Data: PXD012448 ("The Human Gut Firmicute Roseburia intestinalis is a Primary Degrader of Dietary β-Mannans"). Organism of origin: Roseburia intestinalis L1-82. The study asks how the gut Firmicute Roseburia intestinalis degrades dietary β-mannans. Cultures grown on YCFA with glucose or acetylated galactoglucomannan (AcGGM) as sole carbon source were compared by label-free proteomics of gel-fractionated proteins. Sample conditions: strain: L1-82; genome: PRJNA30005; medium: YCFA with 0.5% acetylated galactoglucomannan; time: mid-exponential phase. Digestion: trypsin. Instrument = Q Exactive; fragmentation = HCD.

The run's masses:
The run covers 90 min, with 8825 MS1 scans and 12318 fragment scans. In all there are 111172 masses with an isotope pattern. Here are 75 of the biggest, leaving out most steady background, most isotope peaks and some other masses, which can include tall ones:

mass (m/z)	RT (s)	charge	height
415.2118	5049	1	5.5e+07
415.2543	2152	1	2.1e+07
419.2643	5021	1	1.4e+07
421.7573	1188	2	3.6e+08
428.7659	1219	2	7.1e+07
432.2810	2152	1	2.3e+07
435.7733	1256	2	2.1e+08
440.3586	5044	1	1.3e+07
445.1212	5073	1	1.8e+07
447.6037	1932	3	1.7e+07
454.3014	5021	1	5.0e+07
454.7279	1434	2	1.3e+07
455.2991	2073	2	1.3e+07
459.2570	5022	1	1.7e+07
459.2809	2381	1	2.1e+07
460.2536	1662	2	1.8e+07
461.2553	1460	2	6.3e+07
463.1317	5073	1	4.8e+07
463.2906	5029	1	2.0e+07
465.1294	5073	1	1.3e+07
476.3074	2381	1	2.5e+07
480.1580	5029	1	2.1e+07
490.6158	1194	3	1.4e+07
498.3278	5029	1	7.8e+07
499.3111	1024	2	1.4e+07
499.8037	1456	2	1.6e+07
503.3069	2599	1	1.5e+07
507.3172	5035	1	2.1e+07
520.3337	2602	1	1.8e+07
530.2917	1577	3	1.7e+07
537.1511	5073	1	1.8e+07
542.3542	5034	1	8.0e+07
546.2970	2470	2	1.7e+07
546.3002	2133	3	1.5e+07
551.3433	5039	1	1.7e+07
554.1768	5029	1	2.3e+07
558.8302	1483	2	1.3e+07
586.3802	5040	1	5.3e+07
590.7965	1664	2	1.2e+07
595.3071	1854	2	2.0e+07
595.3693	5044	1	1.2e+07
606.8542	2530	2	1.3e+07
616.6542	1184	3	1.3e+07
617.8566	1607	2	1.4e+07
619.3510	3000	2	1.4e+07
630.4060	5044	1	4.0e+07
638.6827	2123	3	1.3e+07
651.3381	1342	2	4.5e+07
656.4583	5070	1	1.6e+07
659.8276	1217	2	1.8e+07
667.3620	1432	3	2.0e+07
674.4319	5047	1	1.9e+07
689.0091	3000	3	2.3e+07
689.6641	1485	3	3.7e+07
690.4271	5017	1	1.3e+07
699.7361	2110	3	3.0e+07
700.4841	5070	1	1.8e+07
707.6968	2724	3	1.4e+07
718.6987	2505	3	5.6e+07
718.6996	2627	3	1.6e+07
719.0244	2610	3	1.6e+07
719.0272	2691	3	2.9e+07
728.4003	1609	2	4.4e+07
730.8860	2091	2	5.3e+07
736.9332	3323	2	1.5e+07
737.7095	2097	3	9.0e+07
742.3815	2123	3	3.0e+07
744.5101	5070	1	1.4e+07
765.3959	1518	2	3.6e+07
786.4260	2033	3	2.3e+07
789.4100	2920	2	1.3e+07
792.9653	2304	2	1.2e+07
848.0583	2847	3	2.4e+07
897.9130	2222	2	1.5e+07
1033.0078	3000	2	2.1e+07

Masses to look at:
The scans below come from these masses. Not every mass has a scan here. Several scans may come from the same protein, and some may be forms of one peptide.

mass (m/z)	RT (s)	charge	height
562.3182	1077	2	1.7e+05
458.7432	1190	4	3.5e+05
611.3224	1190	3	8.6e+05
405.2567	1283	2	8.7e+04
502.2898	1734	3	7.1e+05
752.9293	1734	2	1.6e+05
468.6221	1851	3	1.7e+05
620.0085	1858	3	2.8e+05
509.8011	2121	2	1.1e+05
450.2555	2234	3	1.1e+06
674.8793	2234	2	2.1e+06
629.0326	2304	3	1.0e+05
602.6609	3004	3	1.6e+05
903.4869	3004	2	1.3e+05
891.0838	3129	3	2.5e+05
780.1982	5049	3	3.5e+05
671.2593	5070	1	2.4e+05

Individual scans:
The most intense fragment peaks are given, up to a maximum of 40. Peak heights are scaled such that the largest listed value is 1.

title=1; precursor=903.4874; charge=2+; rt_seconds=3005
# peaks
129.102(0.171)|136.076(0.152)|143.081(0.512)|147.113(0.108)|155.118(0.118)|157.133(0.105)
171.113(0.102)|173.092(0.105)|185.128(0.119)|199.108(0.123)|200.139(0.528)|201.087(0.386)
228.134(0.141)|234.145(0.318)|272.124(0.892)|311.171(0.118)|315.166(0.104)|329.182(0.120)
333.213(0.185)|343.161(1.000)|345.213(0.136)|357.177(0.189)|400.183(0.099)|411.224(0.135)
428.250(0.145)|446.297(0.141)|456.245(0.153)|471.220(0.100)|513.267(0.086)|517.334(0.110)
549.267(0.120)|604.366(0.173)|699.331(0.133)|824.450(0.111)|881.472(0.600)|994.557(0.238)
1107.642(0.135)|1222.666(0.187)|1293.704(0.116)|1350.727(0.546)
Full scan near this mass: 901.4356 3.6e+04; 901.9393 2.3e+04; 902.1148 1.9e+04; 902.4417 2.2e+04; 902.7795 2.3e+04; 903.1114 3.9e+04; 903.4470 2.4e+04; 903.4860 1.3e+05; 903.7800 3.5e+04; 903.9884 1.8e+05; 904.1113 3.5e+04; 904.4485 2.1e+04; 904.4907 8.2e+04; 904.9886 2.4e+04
Match: AAEAIGADLIGGYSALVSK, probability 0.99
Peak assignments: 147.113 (y(1)), 234.145 (y(2)), 333.213 (y(3)), 446.297 (y(4)), 517.334 (y(5)), 604.366 (y(6)), 824.450 (y(8)), 881.472 (y(9)), 994.557 (y(10)), 1107.642 (y(11)), 1222.666 (y(12)), 1293.704 (y(13)), 1350.727 (y(14)), 143.081 (b(2)), 272.124 (b(3)), 343.161 (b(4)), 456.245 (b(5)), 513.267 (b(6)), 699.331 (b(8)), 129.102 (y(1)-H2O), 315.166 (a(4)), 428.250 (a(5)), 157.133 (int AI-CO), 171.113 (int IG), 173.092 (int AE-CO), 185.128 (int AI), 201.087 (int AE), 228.134 (int IGG), 357.177 (int IGAD), 136.076 (imm. Y)

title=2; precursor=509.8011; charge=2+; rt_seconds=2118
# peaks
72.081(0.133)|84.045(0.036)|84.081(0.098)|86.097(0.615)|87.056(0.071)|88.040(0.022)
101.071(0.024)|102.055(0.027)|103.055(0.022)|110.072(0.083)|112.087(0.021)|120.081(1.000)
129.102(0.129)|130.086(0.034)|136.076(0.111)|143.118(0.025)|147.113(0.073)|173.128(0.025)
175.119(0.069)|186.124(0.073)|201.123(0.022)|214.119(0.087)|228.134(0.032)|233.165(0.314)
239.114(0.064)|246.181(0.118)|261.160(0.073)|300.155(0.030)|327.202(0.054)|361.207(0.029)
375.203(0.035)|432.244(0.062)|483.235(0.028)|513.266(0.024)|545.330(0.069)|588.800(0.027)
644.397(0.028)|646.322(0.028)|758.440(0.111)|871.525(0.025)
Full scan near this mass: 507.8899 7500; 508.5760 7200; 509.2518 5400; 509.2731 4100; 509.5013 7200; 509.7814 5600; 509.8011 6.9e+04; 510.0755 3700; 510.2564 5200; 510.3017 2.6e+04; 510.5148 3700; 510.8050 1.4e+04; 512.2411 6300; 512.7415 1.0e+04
Match: FLNVIADVK, probability 0.99
Peak assignments: 147.113 (y(1)), 246.181 (y(2)), 361.207 (y(3)), 432.244 (y(4)), 545.330 (y(5)), 644.397 (y(6)), 758.440 (y(7)), 871.525 (y(8)), 261.160 (b(2)), 375.203 (b(3)), 129.102 (y(1)-H2O), 130.086 (y(1)-NH3), 233.165 (a(2)), 186.124 (int NV-CO), 214.119 (int NV), 228.134 (int LN), 300.155 (int IAD), 327.202 (int LNV), 72.081 (imm. V), 84.081 (imm. K-NH3), 86.097 (imm. L/I), 87.056 (imm. N), 88.040 (imm. D), 120.081 (imm. F)

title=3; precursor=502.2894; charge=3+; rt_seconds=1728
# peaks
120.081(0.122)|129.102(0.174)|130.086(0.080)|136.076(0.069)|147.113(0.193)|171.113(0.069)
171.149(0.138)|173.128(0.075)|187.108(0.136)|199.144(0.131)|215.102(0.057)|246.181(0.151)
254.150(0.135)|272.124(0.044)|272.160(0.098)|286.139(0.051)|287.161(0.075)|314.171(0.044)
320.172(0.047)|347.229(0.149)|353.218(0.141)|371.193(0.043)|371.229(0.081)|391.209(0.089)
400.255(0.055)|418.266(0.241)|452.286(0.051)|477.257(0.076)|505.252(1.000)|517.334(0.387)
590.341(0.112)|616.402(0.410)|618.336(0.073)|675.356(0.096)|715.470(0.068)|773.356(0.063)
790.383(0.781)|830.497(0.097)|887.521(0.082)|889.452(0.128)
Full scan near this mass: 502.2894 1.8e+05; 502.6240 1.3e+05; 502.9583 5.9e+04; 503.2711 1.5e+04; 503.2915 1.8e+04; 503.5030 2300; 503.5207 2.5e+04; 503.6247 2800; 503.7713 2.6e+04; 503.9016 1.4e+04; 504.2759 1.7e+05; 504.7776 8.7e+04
Match: RYANIGDVVVATVK, probability 0.99
Peak assignments: 147.113 (y(1)), 246.181 (y(2)), 347.229 (y(3)), 418.266 (y(4)), 517.334 (y(5)), 616.402 (y(6)), 715.470 (y(7)), 830.497 (y(8)), 887.521 (y(9)), 320.172 (b(2)), 391.209 (b(3)), 505.252 (b(4)), 618.336 (b(5)), 675.356 (b(6)), 790.383 (b(7)), 889.452 (b(8)), 129.102 (y(1)-H2O), 130.086 (y(1)-NH3), 400.255 (y(4)-H2O), 773.356 (b(7)-NH3), 477.257 (a(4)), 590.341 (a(5)), 171.113 (int IG), 171.149 (int VV-CO), 187.108 (int DV-CO), 199.144 (int VV), 215.102 (int DV), 254.150 (int VAT-H2O), 272.124 (int GDV), 272.160 (int VAT), 286.139 (int IGD), 314.171 (int DVV), 371.193 (int GDVV), 371.229 (int VVAT), 136.076 (imm. Y)

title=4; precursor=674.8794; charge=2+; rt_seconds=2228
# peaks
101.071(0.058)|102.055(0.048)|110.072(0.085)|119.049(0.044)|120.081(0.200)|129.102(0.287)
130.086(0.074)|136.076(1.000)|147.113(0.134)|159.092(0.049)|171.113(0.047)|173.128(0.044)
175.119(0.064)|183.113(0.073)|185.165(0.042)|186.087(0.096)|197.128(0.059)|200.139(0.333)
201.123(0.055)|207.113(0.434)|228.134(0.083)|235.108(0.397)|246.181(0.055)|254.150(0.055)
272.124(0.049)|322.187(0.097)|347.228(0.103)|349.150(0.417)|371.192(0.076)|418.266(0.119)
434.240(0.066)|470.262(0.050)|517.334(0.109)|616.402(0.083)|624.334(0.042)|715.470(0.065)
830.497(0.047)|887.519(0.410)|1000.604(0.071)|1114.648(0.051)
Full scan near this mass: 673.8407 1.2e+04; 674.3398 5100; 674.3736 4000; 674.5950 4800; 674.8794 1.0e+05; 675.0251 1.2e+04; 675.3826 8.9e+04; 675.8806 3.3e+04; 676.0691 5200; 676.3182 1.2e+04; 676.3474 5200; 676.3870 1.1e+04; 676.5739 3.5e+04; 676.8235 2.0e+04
Against scan 3, this peptide measures about 156.10 Da lighter. The peaks in common include scan 3's y(2), y(3), y(4), y(5), y(6), y(7), y(8) and y(9). Moved by the same mass: that scan's b(3) to 235.108 (b(2) here), b(4) to 349.150 (b(3) here).
Match: YANIGDVVVATVK, probability 0.99
Peak assignments: 147.113 (y(1)), 246.181 (y(2)), 347.228 (y(3)), 418.266 (y(4)), 517.334 (y(5)), 616.402 (y(6)), 715.470 (y(7)), 830.497 (y(8)), 887.519 (y(9)), 1000.604 (y(10)), 1114.648 (y(11)), 235.108 (b(2)), 349.150 (b(3)), 129.102 (y(1)-H2O), 130.086 (y(1)-NH3), 207.113 (a(2)), 171.113 (int IG), 173.128 (int TV-CO), 183.113 (int TV-H2O), 186.087 (int AN), 200.139 (int NI-CO), 201.123 (int TV), 228.134 (int NI), 272.124 (int GDV), 371.192 (int GDVV), 136.076 (imm. Y)

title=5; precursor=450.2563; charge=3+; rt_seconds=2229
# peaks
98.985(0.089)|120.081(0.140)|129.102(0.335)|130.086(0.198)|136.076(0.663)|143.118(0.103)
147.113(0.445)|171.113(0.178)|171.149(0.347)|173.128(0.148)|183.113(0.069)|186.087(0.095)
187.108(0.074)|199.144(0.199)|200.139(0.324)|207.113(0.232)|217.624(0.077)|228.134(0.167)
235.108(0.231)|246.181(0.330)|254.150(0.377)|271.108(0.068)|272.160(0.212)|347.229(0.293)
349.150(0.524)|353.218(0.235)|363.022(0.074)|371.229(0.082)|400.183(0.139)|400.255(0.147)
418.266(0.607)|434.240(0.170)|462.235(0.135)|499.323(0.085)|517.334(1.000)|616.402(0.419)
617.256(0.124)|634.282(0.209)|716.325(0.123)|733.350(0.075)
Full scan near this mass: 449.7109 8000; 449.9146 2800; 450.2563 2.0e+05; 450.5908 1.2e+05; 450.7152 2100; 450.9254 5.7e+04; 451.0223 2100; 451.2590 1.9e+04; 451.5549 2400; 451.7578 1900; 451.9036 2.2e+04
The same neutral mass as scan 4, at another charge and at about the same time. Recurring here: that scan's b(2), b(3), y(1), y(2), y(3), y(4), y(5) and y(6).
Match: YANIGDVVVATVK, probability 0.99
Peak assignments: 147.113 (y(1)), 246.181 (y(2)), 347.229 (y(3)), 418.266 (y(4)), 517.334 (y(5)), 616.402 (y(6)), 235.108 (b(2)), 349.150 (b(3)), 462.235 (b(4)), 634.282 (b(6)), 733.350 (b(7)), 129.102 (y(1)-H2O), 130.086 (y(1)-NH3), 400.255 (y(4)-H2O), 499.323 (y(5)-H2O), 617.256 (b(6)-NH3), 716.325 (b(7)-NH3), 207.113 (a(2)), 434.240 (a(4)), 143.118 (int IG-CO), 171.113 (int IG), 171.149 (int VV-CO), 186.087 (int AN), 199.144 (int VV), 200.139 (int NI-CO), 228.134 (int NI), 254.150 (int VAT-H2O), 272.160 (int VAT), 371.229 (int VVAT), 400.183 (int NIGD), 136.076 (imm. Y)

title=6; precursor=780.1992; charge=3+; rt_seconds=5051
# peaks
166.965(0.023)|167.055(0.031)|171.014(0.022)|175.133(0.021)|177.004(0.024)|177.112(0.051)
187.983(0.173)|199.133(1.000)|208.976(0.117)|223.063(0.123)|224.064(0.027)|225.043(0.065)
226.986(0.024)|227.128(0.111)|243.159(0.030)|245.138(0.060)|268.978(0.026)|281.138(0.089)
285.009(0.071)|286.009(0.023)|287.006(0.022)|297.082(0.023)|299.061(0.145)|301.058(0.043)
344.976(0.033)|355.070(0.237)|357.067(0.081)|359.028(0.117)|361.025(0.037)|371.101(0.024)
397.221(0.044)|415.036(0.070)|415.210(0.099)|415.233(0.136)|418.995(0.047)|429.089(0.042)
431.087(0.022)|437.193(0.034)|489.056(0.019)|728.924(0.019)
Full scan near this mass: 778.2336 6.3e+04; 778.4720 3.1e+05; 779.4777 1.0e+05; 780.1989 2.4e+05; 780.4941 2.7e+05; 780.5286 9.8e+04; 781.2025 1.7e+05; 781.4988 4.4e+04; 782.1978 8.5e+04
Match: not identified

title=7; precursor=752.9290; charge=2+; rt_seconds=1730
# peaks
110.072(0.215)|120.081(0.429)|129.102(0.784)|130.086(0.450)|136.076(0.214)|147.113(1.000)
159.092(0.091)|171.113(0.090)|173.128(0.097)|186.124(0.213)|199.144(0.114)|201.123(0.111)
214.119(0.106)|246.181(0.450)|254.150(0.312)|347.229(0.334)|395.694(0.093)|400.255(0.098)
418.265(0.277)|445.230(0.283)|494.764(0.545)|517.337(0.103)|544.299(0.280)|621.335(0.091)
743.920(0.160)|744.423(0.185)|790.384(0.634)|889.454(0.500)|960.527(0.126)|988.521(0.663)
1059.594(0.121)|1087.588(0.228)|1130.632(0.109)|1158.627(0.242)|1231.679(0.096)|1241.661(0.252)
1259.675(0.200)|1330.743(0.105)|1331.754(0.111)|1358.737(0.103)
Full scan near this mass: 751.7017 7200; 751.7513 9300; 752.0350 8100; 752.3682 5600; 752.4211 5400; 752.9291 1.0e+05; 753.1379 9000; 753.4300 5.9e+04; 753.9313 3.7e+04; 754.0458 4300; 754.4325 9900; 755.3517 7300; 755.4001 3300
The same neutral mass as scan 3, in a different charge state and at about the same time. Recurring here: that scan's b(7), b(8), y(1), y(2), y(3), y(4) and y(5).
Match: RYANIGDVVVATVK, probability 0.99
Peak assignments: 147.113 (y(1)), 246.181 (y(2)), 347.229 (y(3)), 418.265 (y(4)), 517.337 (y(5)), 790.384 (b(7)), 395.694 (b(7)++), 889.454 (b(8)), 445.230 (b(8)++), 988.521 (b(9)), 494.764 (b(9)++), 1087.588 (b(10)), 544.299 (b(10)++), 1158.627 (b(11)), 1259.675 (b(12)), 1358.737 (b(13)), 129.102 (y(1)-H2O), 130.086 (y(1)-NH3), 400.255 (y(4)-H2O), 1330.743 (y(13)-H2O), 1241.661 (b(12)-H2O), 621.335 (b(12)-H2O++), 960.527 (a(9)), 1059.594 (a(10)), 1130.632 (a(11)), 1231.679 (a(12)), 743.920 (prec-H2O++), 171.113 (int IG), 173.128 (int TV-CO), 199.144 (int VV), 201.123 (int TV), 136.076 (imm. Y), 744.423 (prec-H2O++ isotope), 1331.754 (y(13)-H2O isotope)

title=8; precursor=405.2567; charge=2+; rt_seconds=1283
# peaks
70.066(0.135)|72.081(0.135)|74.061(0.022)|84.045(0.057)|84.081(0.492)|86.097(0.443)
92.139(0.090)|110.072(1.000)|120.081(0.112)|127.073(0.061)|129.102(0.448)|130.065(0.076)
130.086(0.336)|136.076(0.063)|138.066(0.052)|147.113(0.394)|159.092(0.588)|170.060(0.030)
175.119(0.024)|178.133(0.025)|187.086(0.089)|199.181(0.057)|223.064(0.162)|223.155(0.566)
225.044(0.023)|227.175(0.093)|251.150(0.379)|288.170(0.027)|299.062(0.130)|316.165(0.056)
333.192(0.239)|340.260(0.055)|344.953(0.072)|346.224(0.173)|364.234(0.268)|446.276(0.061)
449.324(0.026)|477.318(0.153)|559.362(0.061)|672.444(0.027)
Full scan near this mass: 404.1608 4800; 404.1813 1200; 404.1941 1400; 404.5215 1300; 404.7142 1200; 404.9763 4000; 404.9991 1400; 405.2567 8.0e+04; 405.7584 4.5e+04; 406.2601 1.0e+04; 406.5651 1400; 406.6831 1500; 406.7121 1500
Match: LHLLSAR, probability 0.85; or another sequence or form, probability 0.15
Peak assignments: 175.119 (y(1)), 333.192 (y(3)), 446.276 (y(4)), 559.362 (y(5)), 251.150 (b(2)), 364.234 (b(3)), 477.318 (b(4)), 316.165 (y(3)-NH3), 346.224 (b(3)-H2O), 223.155 (a(2)), 449.324 (a(4)), 199.181 (int LL-CO), 227.175 (int LL), 86.097 (imm. L/I), 110.072 (imm. H)

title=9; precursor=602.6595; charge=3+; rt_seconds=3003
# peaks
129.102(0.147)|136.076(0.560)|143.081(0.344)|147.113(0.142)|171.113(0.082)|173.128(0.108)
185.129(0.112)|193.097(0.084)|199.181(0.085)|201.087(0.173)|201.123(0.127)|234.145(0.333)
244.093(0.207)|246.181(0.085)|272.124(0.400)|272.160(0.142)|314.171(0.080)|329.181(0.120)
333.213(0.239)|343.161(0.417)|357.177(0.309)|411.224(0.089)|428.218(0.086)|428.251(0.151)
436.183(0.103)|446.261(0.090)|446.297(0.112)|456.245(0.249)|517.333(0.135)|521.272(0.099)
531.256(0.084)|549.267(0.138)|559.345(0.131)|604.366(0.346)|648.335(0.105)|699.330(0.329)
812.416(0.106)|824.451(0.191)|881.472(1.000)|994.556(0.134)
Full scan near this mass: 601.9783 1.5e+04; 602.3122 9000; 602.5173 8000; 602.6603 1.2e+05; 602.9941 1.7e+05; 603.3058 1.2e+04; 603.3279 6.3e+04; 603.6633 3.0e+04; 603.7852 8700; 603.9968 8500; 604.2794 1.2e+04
The same neutral mass as scan 1, in a different charge state and at about the same time. Shared peaks include that scan's y(2), y(3), y(4), y(5), y(6), y(8), y(9) and y(10).
Match: AAEAIGADLIGGYSALVSK, probability 0.99
Peak assignments: 147.113 (y(1)), 234.145 (y(2)), 333.213 (y(3)), 446.297 (y(4)), 517.333 (y(5)), 604.366 (y(6)), 824.451 (y(8)), 881.472 (y(9)), 994.556 (y(10)), 143.081 (b(2)), 272.124 (b(3)), 343.161 (b(4)), 456.245 (b(5)), 699.330 (b(8)), 812.416 (b(9)), 129.102 (y(1)-H2O), 428.251 (a(5)), 171.113 (int IG), 185.129 (int AI), 201.087 (int AE), 244.093 (int GAD), 272.160 (int SAL), 314.171 (int EAI), 357.177 (int IGAD), 136.076 (imm. Y)

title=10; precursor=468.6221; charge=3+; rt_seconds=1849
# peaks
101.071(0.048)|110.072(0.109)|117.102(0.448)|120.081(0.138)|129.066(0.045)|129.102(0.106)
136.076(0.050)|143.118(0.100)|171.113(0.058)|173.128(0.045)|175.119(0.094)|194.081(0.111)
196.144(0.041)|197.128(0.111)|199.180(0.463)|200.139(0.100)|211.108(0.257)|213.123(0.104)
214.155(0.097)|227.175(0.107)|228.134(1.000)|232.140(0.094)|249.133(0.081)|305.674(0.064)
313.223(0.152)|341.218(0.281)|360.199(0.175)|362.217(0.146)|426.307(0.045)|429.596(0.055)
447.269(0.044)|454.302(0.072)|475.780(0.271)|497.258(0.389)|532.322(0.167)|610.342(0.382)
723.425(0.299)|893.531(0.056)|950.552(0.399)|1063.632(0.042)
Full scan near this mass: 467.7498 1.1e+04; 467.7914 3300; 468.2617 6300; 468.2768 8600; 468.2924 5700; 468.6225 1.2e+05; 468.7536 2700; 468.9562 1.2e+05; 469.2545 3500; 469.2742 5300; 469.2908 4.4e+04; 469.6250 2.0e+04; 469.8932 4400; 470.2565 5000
Match: VQIIGGIILHQGR, probability 0.99
Peak assignments: 175.119 (y(1)), 232.140 (y(2)), 360.199 (y(3)), 497.258 (y(4)), 249.133 (y(4)++), 610.342 (y(5)), 305.674 (y(5)++), 723.425 (y(6)), 362.217 (y(6)++), 893.531 (y(8)), 447.269 (y(8)++), 950.552 (y(9)), 475.780 (y(9)++), 1063.632 (y(10)), 532.322 (y(10)++), 228.134 (b(2)), 341.218 (b(3)), 454.302 (b(4)), 211.108 (b(2)-NH3), 200.139 (a(2)), 313.223 (a(3)), 426.307 (a(4)), 143.118 (int IG-CO), 171.113 (int IG), 199.180 (int II-CO), 227.175 (int II), 101.071 (imm. Q), 110.072 (imm. H)

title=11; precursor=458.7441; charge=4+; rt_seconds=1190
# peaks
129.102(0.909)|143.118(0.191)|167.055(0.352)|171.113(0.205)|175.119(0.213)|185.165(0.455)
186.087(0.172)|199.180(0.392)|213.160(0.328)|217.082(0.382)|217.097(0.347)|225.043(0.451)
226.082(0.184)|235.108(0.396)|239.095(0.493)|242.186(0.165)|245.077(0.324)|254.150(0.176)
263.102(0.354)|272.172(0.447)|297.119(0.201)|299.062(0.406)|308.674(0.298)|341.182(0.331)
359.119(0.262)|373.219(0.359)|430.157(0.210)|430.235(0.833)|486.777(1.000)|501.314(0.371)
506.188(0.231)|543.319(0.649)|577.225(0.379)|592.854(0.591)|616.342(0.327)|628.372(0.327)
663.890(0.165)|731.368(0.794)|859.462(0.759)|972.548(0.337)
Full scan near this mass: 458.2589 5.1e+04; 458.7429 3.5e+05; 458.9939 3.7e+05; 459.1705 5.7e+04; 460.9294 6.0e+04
Match: FDENAAVIIKDDKTPR, probability 0.99
Peak assignments: 175.119 (y(1)), 272.172 (y(2)), 373.219 (y(3)), 501.314 (y(4)), 616.342 (y(5)), 308.674 (y(5)++), 731.368 (y(6)), 859.462 (y(7)), 430.235 (y(7)++), 972.548 (y(8)), 486.777 (y(8)++), 543.319 (y(9)++), 592.854 (y(10)++), 628.372 (y(11)++), 663.890 (y(12)++), 263.102 (b(2)), 506.188 (b(4)), 577.225 (b(5)), 235.108 (a(2)), 143.118 (int AV-CO), 171.113 (int AV), 185.165 (int VI-CO), 186.087 (int NA), 213.160 (int VI), 217.082 (int DE-CO), 242.186 (int IK), 245.077 (int DE), 359.119 (int DEN), 430.157 (int DENA)

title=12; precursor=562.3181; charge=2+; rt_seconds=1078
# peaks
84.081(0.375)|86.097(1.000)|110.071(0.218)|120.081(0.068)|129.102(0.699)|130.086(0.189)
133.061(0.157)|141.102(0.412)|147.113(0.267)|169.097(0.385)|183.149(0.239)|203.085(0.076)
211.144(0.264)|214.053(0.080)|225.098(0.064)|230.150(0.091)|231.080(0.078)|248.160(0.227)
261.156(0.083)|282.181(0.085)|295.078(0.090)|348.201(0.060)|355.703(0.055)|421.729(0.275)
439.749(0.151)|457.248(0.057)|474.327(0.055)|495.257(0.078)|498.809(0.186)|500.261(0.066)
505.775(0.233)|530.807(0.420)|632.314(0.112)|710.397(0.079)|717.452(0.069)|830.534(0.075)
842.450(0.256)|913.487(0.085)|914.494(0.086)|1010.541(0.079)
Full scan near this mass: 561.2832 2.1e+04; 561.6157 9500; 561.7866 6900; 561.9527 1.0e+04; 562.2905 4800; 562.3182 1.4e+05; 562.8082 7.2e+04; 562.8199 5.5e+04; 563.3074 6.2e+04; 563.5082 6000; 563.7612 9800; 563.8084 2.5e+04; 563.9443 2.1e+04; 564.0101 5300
Match: IPAPIHSFKN, probability 0.99
Peak assignments: 133.061 (y(1)), 261.156 (y(2)), 495.257 (y(4)), 632.314 (y(5)), 842.450 (y(7)), 421.729 (y(7)++), 913.487 (y(8)), 457.248 (y(8)++), 1010.541 (y(9)), 505.775 (y(9)++), 211.144 (b(2)), 282.181 (b(3)), 183.149 (a(2)), 141.102 (int PA-CO), 169.097 (int PA), 225.098 (int HS), 348.201 (int PIH), 500.261 (int HSFK), 710.397 (int PIHSFK), 84.081 (imm. K-NH3), 86.097 (imm. L/I), 110.071 (imm. H), 120.081 (imm. F), 914.494 (y(8) isotope)

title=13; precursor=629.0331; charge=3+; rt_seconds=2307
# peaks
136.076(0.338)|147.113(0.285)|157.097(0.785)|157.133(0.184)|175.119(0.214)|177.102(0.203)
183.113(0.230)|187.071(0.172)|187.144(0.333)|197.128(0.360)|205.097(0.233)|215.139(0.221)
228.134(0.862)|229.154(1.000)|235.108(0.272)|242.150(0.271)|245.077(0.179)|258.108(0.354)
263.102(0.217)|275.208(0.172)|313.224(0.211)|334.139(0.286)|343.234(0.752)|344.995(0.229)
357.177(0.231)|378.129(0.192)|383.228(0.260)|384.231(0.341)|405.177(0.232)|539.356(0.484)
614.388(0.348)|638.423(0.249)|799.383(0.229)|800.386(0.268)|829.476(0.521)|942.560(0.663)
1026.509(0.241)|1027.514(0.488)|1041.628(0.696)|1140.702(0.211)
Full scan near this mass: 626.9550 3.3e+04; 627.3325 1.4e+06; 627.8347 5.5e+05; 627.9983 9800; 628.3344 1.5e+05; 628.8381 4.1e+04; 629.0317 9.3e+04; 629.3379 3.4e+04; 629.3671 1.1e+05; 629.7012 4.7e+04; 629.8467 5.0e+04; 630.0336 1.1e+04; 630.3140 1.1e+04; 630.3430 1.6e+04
Match: VGALFGEAVVITNPELKK, probability 0.99
Peak assignments: 147.113 (y(1)), 275.208 (y(2)), 614.388 (y(5)), 829.476 (y(7)), 942.560 (y(8)), 1041.628 (y(9)), 1140.702 (y(10)), 157.097 (b(2)), 228.134 (b(3)), 242.150 (int GAL), 258.108 (int GEA), 334.139 (int FGE), 357.177 (int GEAV), 405.177 (int FGEA)
Another precursor seems to contribute: FDDEIVPVPVK (2+), giving 263.102 (b(2)), 343.234 (y(3)), 378.129 (b(3)), 539.356 (y(5)), 638.423 (y(6))

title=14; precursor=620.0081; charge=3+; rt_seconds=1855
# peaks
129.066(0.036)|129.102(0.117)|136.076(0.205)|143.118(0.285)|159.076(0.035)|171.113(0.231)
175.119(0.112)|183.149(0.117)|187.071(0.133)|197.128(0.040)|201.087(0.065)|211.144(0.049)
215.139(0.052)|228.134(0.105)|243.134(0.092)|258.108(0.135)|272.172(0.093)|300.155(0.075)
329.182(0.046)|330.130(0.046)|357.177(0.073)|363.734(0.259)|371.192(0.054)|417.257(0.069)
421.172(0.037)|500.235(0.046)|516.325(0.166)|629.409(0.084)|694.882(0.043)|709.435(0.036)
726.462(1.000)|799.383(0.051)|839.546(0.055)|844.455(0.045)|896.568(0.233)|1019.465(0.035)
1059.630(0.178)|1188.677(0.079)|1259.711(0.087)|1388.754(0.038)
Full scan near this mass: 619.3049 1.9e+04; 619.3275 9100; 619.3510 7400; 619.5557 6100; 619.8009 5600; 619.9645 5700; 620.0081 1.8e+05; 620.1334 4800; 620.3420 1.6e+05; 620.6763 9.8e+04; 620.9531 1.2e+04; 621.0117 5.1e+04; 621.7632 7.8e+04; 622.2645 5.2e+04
Match: VAGEIEAEYGIPIVNKR, probability 0.99
Peak assignments: 175.119 (y(1)), 417.257 (y(3)), 516.325 (y(4)), 629.409 (y(5)), 726.462 (y(6)), 363.734 (y(6)++), 839.546 (y(7)), 896.568 (y(8)), 1059.630 (y(9)), 1188.677 (y(10)), 1259.711 (y(11)), 1388.754 (y(12)), 694.882 (y(12)++), 844.455 (y(15)++), 171.113 (b(2)), 228.134 (b(3)), 357.177 (b(4)), 799.383 (b(8)), 1019.465 (b(10)), 709.435 (y(6)-NH3), 143.118 (a(2)), 329.182 (a(4)), 129.066 (int AG), 159.076 (int GE-CO), 183.149 (int IP-CO), 187.071 (int GE), 201.087 (int EA), 211.144 (int IP), 215.139 (int EI-CO), 243.134 (int EI), 258.108 (int AGE), 300.155 (int GEI), 330.130 (int EAE), 371.192 (int AGEI), 421.172 (int AEYG), 136.076 (imm. Y)

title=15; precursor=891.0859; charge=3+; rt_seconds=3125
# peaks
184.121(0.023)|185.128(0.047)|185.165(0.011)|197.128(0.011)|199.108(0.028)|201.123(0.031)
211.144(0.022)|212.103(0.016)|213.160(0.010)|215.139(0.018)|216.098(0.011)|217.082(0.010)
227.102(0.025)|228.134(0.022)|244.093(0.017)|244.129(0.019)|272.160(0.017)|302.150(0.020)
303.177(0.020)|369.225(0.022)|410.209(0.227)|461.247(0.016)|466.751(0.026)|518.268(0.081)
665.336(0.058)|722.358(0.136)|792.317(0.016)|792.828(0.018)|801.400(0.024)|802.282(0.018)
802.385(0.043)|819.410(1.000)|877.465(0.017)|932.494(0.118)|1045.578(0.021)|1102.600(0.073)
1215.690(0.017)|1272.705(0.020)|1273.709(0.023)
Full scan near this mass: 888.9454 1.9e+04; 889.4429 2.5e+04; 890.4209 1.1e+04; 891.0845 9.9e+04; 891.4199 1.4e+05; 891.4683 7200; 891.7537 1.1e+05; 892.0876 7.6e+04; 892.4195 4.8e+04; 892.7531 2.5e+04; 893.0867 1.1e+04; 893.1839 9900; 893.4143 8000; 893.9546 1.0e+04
Match: unknown

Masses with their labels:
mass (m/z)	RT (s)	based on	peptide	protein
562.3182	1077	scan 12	IPAPIHSFKN	UPF0210 protein RIL182_03085 (C7GEX7)
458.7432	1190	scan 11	FDENAAVIIKDDKTPR	rplN
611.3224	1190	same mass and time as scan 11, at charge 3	FDENAAVIIKDDKTPR	rplN
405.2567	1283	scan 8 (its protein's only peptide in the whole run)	LHLLSAR	Uncharacterized protein (C7GIC2) (rests on one peptide)
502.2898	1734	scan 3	RYANIGDVVVATVK	rplN
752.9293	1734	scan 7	RYANIGDVVVATVK	rplN
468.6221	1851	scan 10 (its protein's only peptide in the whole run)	VQIIGGIILHQGR	secA (rests on one peptide)
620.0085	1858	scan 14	VAGEIEAEYGIPIVNKR	UPF0210 protein RIL182_03085 (C7GEX7)
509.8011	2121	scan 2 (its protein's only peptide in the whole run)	FLNVIADVK	Cyclic-di-AMP phosphodiesterase GdpP (C7G900) (rests on one peptide)
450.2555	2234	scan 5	YANIGDVVVATVK	rplN
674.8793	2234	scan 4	YANIGDVVVATVK	rplN
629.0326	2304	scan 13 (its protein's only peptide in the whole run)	VGALFGEAVVITNPELKK	Beta-eliminating lyase (C7G852) (rests on one peptide)
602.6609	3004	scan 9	AAEAIGADLIGGYSALVSK	UPF0210 protein RIL182_03085 (C7GEX7)
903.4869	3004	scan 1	AAEAIGADLIGGYSALVSK	UPF0210 protein RIL182_03085 (C7GEX7)
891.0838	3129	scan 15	unknown	-
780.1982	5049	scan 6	unknown	-
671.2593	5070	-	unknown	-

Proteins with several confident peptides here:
- Scans 1, 9, 12 and 14: 3 peptides of UPF0210 protein RIL182_03085 (RIL182_03085, C7GEX7). These scans cover residues 59-75, 105-123 and 445-454 of its 454 residues.
- Scans 3, 4, 5, 7 and 11: 3 peptides of Large ribosomal subunit protein uL14 (rplN, C7GCZ5). These scans cover residues 31-44 and 79-94 of its 122 residues.